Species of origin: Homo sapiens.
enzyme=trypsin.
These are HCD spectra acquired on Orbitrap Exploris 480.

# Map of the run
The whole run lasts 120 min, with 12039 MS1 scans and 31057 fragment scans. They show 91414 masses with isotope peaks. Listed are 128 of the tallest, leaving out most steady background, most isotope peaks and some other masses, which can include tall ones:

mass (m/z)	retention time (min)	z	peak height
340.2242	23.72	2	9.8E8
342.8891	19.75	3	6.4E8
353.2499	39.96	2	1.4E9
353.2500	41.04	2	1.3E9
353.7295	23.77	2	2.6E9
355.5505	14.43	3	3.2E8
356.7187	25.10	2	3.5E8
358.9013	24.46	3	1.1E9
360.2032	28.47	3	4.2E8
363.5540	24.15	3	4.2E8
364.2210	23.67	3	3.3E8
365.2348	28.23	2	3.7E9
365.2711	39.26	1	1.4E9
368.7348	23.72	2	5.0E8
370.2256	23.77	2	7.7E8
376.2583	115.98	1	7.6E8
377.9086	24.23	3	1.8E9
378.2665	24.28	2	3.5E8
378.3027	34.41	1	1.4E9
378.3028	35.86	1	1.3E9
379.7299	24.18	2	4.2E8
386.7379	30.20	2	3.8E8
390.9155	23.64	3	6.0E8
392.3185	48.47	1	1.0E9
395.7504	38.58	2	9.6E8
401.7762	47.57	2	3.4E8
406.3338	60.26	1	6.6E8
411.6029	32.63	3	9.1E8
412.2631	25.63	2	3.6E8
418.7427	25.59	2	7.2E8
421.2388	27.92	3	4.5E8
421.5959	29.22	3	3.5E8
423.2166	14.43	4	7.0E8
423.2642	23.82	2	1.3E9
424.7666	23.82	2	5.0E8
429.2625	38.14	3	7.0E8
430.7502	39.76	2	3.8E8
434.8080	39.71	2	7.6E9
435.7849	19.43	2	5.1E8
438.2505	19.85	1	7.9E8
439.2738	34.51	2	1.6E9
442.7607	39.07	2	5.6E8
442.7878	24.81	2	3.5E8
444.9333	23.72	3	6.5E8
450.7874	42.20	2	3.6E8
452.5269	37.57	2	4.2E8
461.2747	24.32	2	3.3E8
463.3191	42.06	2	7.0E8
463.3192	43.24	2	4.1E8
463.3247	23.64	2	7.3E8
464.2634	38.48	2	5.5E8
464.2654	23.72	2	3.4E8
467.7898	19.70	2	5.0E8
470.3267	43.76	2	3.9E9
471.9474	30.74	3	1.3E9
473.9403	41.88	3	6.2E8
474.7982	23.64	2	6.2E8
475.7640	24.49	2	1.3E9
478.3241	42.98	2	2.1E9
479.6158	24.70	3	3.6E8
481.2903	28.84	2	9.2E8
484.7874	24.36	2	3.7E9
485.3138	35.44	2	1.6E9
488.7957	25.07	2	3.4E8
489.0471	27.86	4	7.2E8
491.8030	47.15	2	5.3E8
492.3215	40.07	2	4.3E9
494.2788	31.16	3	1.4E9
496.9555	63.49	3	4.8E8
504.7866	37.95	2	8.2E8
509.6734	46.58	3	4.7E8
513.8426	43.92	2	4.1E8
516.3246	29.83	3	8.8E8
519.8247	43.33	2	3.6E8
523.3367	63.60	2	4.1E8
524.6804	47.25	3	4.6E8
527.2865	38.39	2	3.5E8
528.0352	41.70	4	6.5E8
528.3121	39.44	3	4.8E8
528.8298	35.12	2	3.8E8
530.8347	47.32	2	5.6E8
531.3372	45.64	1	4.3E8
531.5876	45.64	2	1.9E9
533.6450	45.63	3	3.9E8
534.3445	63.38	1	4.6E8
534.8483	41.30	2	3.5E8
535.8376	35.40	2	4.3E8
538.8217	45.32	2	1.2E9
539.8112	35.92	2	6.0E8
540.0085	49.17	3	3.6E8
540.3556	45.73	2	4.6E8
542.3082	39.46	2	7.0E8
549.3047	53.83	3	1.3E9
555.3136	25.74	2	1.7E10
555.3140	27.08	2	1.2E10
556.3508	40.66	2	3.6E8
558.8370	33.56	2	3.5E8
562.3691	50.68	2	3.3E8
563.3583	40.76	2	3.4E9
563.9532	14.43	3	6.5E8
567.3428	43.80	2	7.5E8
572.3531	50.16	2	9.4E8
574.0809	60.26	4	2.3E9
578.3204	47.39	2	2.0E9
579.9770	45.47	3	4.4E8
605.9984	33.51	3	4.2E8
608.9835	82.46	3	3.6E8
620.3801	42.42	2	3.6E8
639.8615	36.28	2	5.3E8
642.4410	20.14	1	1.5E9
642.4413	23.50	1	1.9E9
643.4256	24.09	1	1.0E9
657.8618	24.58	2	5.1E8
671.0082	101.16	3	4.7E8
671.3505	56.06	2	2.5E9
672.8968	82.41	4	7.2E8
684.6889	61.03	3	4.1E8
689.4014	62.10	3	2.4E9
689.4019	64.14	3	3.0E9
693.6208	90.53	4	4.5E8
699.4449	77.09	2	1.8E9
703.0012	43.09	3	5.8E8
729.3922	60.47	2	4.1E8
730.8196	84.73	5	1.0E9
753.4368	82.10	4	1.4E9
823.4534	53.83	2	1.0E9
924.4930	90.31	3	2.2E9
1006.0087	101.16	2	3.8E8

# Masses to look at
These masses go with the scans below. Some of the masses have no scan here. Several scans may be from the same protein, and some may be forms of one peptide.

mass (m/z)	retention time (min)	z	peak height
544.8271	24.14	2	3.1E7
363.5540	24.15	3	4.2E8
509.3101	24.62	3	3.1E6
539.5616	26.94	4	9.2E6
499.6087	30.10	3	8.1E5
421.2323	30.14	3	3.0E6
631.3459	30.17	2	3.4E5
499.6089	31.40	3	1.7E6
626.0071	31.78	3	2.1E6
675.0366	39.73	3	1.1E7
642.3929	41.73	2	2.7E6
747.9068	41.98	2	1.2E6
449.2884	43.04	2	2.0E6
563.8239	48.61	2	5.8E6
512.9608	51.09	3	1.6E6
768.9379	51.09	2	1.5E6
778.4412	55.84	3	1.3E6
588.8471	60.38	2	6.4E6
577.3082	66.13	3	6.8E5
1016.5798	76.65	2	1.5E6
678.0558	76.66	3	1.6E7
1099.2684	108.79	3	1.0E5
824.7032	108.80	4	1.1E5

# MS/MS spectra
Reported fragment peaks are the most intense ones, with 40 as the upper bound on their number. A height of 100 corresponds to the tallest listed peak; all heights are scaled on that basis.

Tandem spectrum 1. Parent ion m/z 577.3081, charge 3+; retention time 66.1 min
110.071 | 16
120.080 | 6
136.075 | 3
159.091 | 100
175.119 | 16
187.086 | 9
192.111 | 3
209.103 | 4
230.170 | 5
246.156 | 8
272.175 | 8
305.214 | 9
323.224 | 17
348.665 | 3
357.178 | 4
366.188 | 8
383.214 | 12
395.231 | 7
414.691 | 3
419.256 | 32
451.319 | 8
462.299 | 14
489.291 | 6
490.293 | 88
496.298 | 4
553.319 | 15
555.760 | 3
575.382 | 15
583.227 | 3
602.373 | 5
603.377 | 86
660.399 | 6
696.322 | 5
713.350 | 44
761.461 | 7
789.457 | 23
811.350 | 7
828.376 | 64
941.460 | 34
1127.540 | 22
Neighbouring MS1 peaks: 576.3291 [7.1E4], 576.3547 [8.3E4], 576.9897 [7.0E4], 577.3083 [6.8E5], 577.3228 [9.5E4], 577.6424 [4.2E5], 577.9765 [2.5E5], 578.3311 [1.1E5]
Match: (+304.21)-NAIWIDC(+57.02)GIHAR, near certain, 99%
Source protein: Carboxypeptidase B2 (CPB2, Q96IY4)
Fragment matches:
ion	m/z
H immonium	110.071
W immonium	159.091
y1	175.119
y3++	192.111
int(HA)	209.103
y2	246.156
intact tag	305.214
y6-NH3++	348.665
y6++	357.178
y3-NH3	366.188
y3	383.214
y7++	414.691
b1	419.256
a2	462.299
b2	490.293
y4	496.298
y5	553.319
y9-NH3++	555.760
a3	575.382
b3	603.377
y6-NH3	696.322
y6	713.350
a4	761.461
b4	789.457
y7-NH3	811.350
y7	828.376
y8	941.460
y9	1127.540

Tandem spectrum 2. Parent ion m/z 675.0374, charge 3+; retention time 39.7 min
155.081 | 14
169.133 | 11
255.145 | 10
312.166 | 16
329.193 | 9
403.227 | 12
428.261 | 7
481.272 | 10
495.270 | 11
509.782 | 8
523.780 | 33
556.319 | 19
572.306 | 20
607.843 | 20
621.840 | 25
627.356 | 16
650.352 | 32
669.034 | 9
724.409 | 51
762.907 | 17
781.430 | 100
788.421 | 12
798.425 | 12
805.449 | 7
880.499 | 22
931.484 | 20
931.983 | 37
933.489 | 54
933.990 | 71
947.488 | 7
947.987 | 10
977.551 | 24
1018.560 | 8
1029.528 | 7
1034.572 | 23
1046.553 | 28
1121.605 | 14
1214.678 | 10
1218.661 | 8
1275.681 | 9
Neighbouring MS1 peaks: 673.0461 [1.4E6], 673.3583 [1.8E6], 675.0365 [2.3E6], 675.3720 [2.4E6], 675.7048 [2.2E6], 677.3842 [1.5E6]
Match: (+304.21)-RGETGPSGPVGPAGAVGPR, near certain, 99%
Source protein: Collagen alpha-2(I) chain (COL1A2, P08123)
Fragment matches:
ion	m/z
int(GP)	155.081
y2-NH3	255.145
y3-NH3	312.166
y3	329.193
b5++	403.227
y4	428.261
b7++	495.270
b8++	523.780
y6	556.319
b9++	572.306
b10++	621.840
y7	627.356
b11++	650.352
p-H2O+++	669.034
y8	724.409
b14++	762.907
y9	781.430
b5-NH3	788.421
b15++	798.425
b5	805.449
y10	880.499
y11	977.551
a8	1018.560
b8-NH3	1029.528
y12	1034.572
b8	1046.553
y13	1121.605
y14	1218.661
y15	1275.681

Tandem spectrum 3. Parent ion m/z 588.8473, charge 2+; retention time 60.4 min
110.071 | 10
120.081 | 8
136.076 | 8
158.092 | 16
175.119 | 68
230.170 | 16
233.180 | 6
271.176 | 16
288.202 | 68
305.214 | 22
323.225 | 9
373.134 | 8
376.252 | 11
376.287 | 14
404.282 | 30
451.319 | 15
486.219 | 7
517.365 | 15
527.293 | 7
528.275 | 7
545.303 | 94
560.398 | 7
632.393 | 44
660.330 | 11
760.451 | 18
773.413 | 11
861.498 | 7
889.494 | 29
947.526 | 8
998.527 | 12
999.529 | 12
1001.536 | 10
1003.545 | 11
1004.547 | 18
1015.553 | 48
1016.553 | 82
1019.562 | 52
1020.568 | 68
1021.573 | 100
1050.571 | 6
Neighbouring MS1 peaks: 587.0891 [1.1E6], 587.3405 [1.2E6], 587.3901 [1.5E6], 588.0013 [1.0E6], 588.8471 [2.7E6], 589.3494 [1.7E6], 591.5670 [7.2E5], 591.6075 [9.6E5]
Match: (+304.21)-VLN(+0.98)QELR, near certain, 99%
Source protein: Apolipoprotein D (APOD, P05090)
Fragment matches:
ion	m/z
y1-NH3	158.092
y1	175.119
y2-NH3	271.176
y2	288.202
intact tag	305.214
int(N(+0.98)QE)	373.134
a1	376.287
b1	404.282
int(LN(+0.98)QE)	486.219
b2	517.365
y4-H2O	527.293
y4-NH3	528.275
y4	545.303
b3	632.393
y5	660.330
b4	760.451
y6	773.413
a5	861.498
b5	889.494

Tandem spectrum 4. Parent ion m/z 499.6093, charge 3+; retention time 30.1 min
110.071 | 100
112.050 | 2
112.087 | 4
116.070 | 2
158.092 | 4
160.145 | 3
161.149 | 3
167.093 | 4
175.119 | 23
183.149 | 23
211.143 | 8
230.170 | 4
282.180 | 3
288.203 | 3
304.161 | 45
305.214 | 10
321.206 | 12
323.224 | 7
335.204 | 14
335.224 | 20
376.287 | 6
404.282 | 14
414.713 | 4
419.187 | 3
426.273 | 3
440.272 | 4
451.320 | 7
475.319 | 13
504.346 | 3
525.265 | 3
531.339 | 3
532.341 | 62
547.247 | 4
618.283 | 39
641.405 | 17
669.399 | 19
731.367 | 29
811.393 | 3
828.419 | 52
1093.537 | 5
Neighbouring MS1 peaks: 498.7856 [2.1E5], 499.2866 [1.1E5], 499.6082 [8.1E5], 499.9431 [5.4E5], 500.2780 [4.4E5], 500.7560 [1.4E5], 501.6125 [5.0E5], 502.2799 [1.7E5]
Match: (+304.21)-VAGHPLAQN(+0.98)ER, near certain, 99%
Source protein: Sorting nexin-3 (SNX3, O60493)
Fragment matches:
ion	m/z
H immonium	110.071
R-NH3 immonium	112.087
y1-NH3	158.092
y1	175.119
int(PL-CO)	183.149
int(PL)	211.143
int(PLA)	282.180
y2	304.161
intact tag	305.214
b4++	335.204
a1	376.287
b1	404.282
y7++	414.713
y3	419.187
b6++	440.272
b2	475.319
a3	504.346
int(PLAQN(+0.98))	525.265
b3	532.341
y4	547.247
y5	618.283
a4	641.405
b4	669.399
y6	731.367
y7-NH3	811.393
y7	828.419
y10	1093.537

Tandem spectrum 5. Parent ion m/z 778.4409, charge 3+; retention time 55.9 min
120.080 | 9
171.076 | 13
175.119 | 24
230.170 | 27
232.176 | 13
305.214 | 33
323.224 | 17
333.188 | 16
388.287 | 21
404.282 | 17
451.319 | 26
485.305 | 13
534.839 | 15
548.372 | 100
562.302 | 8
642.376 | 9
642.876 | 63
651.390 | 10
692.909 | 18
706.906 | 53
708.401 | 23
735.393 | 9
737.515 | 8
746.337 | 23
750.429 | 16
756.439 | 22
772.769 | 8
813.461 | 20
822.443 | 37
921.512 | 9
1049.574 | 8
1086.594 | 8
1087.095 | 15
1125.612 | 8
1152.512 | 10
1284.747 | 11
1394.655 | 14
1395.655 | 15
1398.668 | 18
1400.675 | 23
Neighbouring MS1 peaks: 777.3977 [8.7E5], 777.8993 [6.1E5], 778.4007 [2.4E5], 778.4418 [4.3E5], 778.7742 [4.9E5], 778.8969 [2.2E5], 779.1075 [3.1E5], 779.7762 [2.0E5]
Match: (+304.21)-K(+304.21)MTVTDQVNC(+57.02)PK(+304.21), near certain, 99%
Source protein: Apolipoprotein D (APOD, P05090)
Fragment matches:
ion	m/z
intact tag	305.214
y1	451.319
b3++	485.305
b4++	534.839
y2	548.372
b6++	642.876
b7++	706.906
y3	708.401
b1	737.515
b8++	756.439
p-NH3+++	772.769
b9++	813.461
y4	822.443
y5	921.512
y6	1049.574
b6	1284.747

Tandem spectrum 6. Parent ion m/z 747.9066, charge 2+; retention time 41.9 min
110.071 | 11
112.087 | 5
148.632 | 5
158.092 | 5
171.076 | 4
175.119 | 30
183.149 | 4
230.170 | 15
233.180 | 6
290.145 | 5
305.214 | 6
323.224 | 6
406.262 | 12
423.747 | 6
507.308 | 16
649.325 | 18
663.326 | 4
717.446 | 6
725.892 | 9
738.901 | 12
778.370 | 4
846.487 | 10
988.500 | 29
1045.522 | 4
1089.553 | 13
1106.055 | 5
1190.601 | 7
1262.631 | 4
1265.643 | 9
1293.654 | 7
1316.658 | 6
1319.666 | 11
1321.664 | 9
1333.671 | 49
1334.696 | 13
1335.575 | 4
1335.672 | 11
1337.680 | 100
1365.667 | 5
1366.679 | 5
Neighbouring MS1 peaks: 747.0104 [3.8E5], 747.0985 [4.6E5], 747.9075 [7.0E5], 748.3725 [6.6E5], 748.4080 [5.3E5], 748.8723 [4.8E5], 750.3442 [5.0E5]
Match: (+304.21)-TTPIEAASSGTR, very likely, 90%
Source protein: Hematopoietic lineage cell-specific protein (HCLS1, P14317)
Fragment matches:
ion	m/z
R-NH3 immonium	112.087
y1-NH3	158.092
y1	175.119
intact tag	305.214
b1	406.262
b2	507.308
y7	649.325
b4	717.446
p-H2O++	738.901
y8	778.370
b5	846.487
y10	988.500
y11	1089.553

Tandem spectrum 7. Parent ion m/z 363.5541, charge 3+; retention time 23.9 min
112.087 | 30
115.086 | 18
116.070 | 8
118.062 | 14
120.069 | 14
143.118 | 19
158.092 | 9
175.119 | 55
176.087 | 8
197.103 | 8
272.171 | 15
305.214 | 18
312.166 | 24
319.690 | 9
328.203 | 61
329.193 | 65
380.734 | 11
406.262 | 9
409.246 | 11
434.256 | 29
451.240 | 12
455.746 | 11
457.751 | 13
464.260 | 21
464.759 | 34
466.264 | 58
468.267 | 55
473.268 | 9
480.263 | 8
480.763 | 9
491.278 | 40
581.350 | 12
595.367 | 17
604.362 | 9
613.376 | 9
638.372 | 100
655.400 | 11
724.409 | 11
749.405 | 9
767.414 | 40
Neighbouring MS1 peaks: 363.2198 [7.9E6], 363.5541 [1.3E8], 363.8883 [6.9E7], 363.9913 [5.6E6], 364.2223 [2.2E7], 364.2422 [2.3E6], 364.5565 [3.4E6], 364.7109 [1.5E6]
Match: (+304.21)-EGLRGPR, near certain, 99%
Source protein: Collagen alpha-2(I) chain (COL1A2, P08123)
Fragment matches:
ion	m/z
R-NH3 immonium	112.087
y1-NH3	158.092
y1	175.119
y2	272.171
intact tag	305.214
y3-NH3	312.166
y6-NH3++	319.690
y6++	328.203
y3	329.193
b4++	380.734
a1	406.262
b5++	409.246
b1	434.256
y4-NH3	468.267
b2-H2O	473.268
b2	491.278
y5-NH3	581.350
b3	604.362
y6-NH3	638.372
y6	655.400

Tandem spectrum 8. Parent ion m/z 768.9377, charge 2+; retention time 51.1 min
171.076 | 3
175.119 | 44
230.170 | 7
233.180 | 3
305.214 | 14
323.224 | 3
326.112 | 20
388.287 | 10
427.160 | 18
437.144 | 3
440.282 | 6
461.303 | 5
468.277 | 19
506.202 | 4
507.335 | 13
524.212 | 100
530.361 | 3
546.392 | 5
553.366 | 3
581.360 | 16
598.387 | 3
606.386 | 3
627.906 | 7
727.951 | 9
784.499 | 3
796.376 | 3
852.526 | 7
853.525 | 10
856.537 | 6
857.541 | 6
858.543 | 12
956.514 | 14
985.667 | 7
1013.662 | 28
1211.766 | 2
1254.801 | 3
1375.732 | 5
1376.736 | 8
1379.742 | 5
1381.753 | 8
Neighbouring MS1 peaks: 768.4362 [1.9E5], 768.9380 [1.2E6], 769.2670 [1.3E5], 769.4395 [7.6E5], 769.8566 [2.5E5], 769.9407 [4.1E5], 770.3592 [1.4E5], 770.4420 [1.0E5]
Match: (+304.21)-YIK(+304.21)PTC(+47.98)R, very likely, 90%
Source protein: Carboxypeptidase B2 (CPB2, Q96IY4)
Fragment matches:
ion	m/z
y1	175.119
intact tag	305.214
y2	326.112
y3	427.160
a1	440.282
b1	468.277
y4-H2O	506.202
y4	524.212
int(K(+304.21)P)	530.361
int(IK(+304.21))	546.392
a2	553.366
b2	581.360
b5++	606.386
y5	956.514
a3	985.667
b3	1013.662
b5	1211.766

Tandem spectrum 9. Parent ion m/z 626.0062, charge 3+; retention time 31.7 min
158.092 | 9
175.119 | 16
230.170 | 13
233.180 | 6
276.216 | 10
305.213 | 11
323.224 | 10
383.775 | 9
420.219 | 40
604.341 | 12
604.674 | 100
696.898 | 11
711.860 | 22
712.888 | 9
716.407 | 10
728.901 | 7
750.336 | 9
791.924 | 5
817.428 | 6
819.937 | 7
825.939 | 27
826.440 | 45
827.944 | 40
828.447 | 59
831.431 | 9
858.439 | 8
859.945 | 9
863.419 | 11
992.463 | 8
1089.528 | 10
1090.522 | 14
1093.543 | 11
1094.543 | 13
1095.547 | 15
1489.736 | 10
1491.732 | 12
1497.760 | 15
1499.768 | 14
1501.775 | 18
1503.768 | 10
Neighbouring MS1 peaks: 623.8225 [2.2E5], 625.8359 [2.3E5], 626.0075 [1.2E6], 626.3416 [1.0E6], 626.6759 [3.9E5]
Match: (+304.21)-M(+15.99)K(+304.21)ELSQDSTGR, near certain, 99%
Source protein: Spermine synthase (SMS, P52788)
Fragment matches:
ion	m/z
y1-NH3	158.092
y1	175.119
intact tag	305.213
y4	420.219
p-CH4SO+++	604.674
y10++	712.888
b7++	728.901
y7	750.336
y8	863.419
y9	992.463

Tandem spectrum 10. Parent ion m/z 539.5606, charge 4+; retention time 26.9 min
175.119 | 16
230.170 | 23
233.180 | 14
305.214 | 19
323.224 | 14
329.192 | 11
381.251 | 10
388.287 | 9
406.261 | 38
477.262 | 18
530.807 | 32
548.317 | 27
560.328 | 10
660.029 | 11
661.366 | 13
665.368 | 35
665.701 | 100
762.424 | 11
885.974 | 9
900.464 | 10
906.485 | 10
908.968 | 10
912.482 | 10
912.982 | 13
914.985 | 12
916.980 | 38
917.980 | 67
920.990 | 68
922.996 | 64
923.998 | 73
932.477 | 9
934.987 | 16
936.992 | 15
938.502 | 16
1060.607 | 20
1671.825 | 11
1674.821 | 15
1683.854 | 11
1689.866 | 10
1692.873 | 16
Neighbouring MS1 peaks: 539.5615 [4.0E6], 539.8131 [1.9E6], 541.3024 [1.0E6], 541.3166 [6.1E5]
Match: (+304.21)-GDK(+304.21)GEP(+15.99)GEK(+304.21)GPR, toss-up, 40%; or none of these, toss-up, 60%
Source protein: Collagen alpha-2(I) chain (COL1A2, P08123), if the peptide is right
Fragment matches:
ion	m/z
y1	175.119
intact tag	305.214
y3	329.192
y4++	381.251
b2	477.262
y7++	530.807
b5++	548.317
y10+++	560.328
y7	1060.607

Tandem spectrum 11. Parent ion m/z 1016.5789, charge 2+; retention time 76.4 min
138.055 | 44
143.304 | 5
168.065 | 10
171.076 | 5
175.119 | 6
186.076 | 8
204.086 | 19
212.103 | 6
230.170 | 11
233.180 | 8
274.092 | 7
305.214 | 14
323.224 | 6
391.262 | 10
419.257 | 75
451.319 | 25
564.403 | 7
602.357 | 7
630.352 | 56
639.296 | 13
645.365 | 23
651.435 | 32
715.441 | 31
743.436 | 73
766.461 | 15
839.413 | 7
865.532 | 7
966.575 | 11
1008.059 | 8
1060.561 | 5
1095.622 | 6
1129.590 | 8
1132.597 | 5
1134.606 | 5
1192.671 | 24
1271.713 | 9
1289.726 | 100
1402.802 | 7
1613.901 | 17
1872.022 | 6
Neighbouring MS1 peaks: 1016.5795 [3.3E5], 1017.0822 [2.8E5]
Match: (+304.21)-NPNLPPETVDSLK(+304.21), near certain, 99%
Source protein: Apolipoprotein D (APOD, P05090)
Fragment matches:
ion	m/z
int(PN)	212.103
intact tag	305.214
a1	391.262
b1	419.257
y1	451.319
y2	564.403
a3	602.357
b3	630.352
int(PPETVD)	639.296
y9++	645.365
y3	651.435
a4	715.441
b4	743.436
y4	766.461
y5	865.532
y6	966.575
p-NH3++	1008.059
y7	1095.622
y8	1192.671
y9-H2O	1271.713
y9	1289.726
y10	1402.802
y12	1613.901

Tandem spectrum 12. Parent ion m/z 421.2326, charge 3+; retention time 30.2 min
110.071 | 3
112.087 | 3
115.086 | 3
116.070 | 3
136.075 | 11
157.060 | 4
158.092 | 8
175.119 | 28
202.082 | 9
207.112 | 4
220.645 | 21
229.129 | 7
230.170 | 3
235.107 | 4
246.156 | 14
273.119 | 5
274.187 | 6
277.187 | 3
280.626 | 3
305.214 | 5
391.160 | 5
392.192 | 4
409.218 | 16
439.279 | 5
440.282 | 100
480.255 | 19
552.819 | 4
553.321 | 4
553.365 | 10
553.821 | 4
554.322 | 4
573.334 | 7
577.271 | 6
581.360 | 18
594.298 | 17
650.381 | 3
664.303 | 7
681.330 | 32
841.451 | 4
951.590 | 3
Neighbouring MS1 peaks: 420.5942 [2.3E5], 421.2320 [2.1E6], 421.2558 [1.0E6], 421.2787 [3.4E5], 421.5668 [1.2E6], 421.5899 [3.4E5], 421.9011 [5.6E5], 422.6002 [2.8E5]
Match: (+304.21)-YLSNAYAR, near certain, 99%
Source protein: Chloride intracellular channel protein 1 (CLIC1, O00299)
Fragment matches:
ion	m/z
R-NH3 immonium	112.087
Y immonium	136.075
y1-NH3	158.092
y1	175.119
int(SN)	202.082
int(AY-CO)	207.112
y2-NH3	229.129
int(AY)	235.107
y2	246.156
int(SNA)	273.119
intact tag	305.214
y3-NH3	392.192
y3	409.218
a1	440.282
y4	480.255
a2	553.365
y5-NH3	577.271
b2	581.360
y5	594.298
b3-H2O	650.381
y6-NH3	664.303
y6	681.330

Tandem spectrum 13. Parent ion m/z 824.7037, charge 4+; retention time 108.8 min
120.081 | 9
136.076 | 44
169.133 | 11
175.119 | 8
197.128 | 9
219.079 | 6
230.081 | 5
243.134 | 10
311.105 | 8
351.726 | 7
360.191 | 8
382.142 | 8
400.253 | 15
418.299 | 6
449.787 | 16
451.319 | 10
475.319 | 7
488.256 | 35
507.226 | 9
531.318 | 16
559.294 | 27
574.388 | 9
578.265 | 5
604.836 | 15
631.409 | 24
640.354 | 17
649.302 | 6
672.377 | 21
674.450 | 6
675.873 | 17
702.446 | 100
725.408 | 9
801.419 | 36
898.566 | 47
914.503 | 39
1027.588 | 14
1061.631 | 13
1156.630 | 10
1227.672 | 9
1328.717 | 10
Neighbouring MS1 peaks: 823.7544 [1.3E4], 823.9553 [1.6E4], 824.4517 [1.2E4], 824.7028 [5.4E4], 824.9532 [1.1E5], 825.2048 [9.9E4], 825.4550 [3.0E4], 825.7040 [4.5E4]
Match: (+304.21)-IGVGAPVYM(+15.99)AAVLEYLTAEILELAGNAAR, near certain, 99%
Source protein: Core histone macro-H2A.1 (MACROH2A1, O75367)
Fragment matches:
ion	m/z
Y immonium	136.076
int(PV-CO)	169.133
y1	175.119
int(PV)	197.128
int(M(+15.99)A)	219.079
int(LE)	243.134
int(YM(+15.99))	311.105
int(PVY)	360.191
int(YM(+15.99)A)	382.142
b1	418.299
b2	475.319
y5	488.256
int(PVYM(+15.99))	507.226
y6	559.294
b3	574.388
int(PVYM(+15.99)A)	578.265
b4	631.409
int(PVYM(+15.99)AA)	649.302
y7	672.377
a5	674.450
b5	702.446
y8	801.419
b7	898.566
y9	914.503
y10	1027.588
b8	1061.631
y11	1156.630
y12	1227.672
y13	1328.717

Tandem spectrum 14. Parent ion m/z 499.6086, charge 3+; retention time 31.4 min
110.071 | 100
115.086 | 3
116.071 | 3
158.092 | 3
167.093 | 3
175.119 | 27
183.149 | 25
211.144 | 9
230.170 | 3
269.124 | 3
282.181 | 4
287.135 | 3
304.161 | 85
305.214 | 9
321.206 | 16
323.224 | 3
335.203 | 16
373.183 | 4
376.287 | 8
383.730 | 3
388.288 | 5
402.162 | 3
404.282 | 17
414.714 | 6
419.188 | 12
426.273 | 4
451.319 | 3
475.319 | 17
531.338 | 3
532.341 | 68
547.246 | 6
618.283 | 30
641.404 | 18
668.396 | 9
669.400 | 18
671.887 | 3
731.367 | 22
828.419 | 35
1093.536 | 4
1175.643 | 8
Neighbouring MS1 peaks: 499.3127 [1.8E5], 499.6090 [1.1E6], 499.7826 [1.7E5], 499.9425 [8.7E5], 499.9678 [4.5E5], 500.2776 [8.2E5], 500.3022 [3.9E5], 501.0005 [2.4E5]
Same precursor as scan 4. The peaks in common include scan 4's y2, y3, y4, y5, y6, y7, y7++ and y10.
Match: (+304.21)-VAGHPLAQN(+0.98)ER, near certain, 99%
Source protein: Sorting nexin-3 (SNX3, O60493)
Fragment matches:
ion	m/z
H immonium	110.071
y1-NH3	158.092
y1	175.119
int(PL-CO)	183.149
int(PL)	211.144
int(PLA)	282.181
y2-NH3	287.135
y2	304.161
intact tag	305.214
b4++	335.203
a1	376.287
b5++	383.730
y3-NH3	402.162
b1	404.282
y7++	414.714
y3	419.188
b2	475.319
b3	532.341
y4	547.246
y5	618.283
a4	641.404
b4	669.400
y6	731.367
y7	828.419
y10	1093.536
b9-H2O	1175.643

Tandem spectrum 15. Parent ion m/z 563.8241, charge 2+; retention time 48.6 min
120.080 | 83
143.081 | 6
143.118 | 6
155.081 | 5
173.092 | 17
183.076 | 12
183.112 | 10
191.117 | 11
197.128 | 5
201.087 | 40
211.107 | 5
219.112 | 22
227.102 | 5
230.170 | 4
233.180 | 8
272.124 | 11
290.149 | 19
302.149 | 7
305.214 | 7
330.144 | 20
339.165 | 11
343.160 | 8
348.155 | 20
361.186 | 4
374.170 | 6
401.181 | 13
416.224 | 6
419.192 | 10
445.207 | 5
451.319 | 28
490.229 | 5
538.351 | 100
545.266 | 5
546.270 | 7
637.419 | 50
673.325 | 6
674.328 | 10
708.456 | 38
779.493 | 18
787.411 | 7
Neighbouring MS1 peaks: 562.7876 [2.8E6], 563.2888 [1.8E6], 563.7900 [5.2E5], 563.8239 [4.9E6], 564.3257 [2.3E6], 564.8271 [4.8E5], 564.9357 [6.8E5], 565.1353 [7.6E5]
Match: EAFAAVSK(+304.21), near certain, 99%
Source protein: Carboxypeptidase B2 (CPB2, Q96IY4)
Fragment matches:
ion	m/z
F immonium	120.080
int(AA)	143.081
a2	173.092
b2-H2O	183.076
int(AF-CO)	191.117
b2	201.087
int(AF)	219.112
int(AFA)	290.149
intact tag	305.214
b3-H2O	330.144
b3	348.155
int(AFAA)	361.186
b4-H2O	401.181
b4	419.192
y1	451.319
b5	490.229
y2	538.351
y3	637.419
y4	708.456
y5	779.493

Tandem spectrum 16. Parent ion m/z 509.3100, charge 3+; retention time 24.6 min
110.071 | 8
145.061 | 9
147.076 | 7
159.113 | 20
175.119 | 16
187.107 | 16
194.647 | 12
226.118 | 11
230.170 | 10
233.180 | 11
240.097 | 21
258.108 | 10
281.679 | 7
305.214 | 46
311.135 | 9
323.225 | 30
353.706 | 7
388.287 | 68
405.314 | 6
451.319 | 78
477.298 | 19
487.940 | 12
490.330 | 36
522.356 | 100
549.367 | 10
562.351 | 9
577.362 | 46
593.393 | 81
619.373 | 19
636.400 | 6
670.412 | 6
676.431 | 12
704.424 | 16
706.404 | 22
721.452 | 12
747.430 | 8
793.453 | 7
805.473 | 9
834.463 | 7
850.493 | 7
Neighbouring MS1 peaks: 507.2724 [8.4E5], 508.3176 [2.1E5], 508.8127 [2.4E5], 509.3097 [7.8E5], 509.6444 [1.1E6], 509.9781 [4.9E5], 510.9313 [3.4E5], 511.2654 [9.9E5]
Match: VSGK(+304.21)EQAAK(+304.21), near certain, 99%
Source protein: Carboxypeptidase B2 (CPB2, Q96IY4)
Fragment matches:
ion	m/z
int(SG)	145.061
a2	159.113
b2	187.107
b3-H2O	226.118
int(EQ-H2O)	240.097
int(EQ)	258.108
intact tag	305.214
y1	451.319
int(GK(+304.21))	490.330
y2	522.356
int(K(+304.21)E)	562.351
int(SGK(+304.21))	577.362
y3	593.393
int(GK(+304.21)E)	619.373
y7++	670.412
b4	676.431
y4-NH3	704.424
int(SGK(+304.21)E)	706.404
y4	721.452
int(GK(+304.21)EQ)	747.430
b5	805.473
y5	850.493

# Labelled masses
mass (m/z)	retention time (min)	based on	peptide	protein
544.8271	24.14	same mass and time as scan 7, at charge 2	(+304.21)-EGLRGPR	COL1A2
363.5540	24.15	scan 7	(+304.21)-EGLRGPR	COL1A2
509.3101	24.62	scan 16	VSGK(+304.21)EQAAK(+304.21)	CPB2
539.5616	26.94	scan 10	(+304.21)-GDK(+304.21)GEP(+15.99)GEK(+304.21)GPR (only a guess)	COL1A2, if the peptide is right
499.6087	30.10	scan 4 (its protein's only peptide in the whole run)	(+304.21)-VAGHPLAQN(+0.98)ER	SNX3 (rests on one peptide)
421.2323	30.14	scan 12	(+304.21)-YLSNAYAR	CLIC1
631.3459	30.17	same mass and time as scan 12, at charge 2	(+304.21)-YLSNAYAR	CLIC1
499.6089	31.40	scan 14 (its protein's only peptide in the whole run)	(+304.21)-VAGHPLAQN(+0.98)ER	SNX3 (rests on one peptide)
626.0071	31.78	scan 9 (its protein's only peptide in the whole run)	(+304.21)-M(+15.99)K(+304.21)ELSQDSTGR	SMS (rests on one peptide)
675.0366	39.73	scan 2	(+304.21)-RGETGPSGPVGPAGAVGPR	COL1A2
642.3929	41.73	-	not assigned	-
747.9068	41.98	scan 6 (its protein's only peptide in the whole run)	(+304.21)-TTPIEAASSGTR	HCLS1 (rests on one peptide)
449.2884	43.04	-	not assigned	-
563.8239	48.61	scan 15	EAFAAVSK(+304.21)	CPB2
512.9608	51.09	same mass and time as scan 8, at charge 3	(+304.21)-YIK(+304.21)PTC(+47.98)R	CPB2
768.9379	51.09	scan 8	(+304.21)-YIK(+304.21)PTC(+47.98)R	CPB2
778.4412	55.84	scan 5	(+304.21)-K(+304.21)MTVTDQVNC(+57.02)PK(+304.21)	APOD
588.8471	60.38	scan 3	(+304.21)-VLN(+0.98)QELR	APOD
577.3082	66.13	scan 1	(+304.21)-NAIWIDC(+57.02)GIHAR	CPB2
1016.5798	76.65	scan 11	(+304.21)-NPNLPPETVDSLK(+304.21)	APOD
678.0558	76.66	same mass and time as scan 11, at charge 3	(+304.21)-NPNLPPETVDSLK(+304.21)	APOD
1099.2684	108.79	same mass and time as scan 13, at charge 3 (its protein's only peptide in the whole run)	(+304.21)-IGVGAPVYM(+15.99)AAVLEYLTAEILELAGNAAR	MACROH2A1 (rests on one peptide)
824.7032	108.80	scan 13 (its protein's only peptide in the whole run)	(+304.21)-IGVGAPVYM(+15.99)AAVLEYLTAEILELAGNAAR	MACROH2A1 (rests on one peptide)

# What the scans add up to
- Scans 1, 8, 15 and 16: 4 peptides of Carboxypeptidase B2 (CPB2, Q96IY4). These scans cover residues 163-183 and 400-414 of its 423 residues.
- Scans 2 and 7: 2 peptides of Collagen alpha-2(I) chain (COL1A2, P08123). These scans cover residues 816-822 and 978-996 of its 1366 residues. Scan 10 may belong here too.
- Scans 3, 5 and 11: 3 peptides of Apolipoprotein D (APOD, P05090). These scans cover residues 76-82, 152-164 and 176-187 of its 189 residues.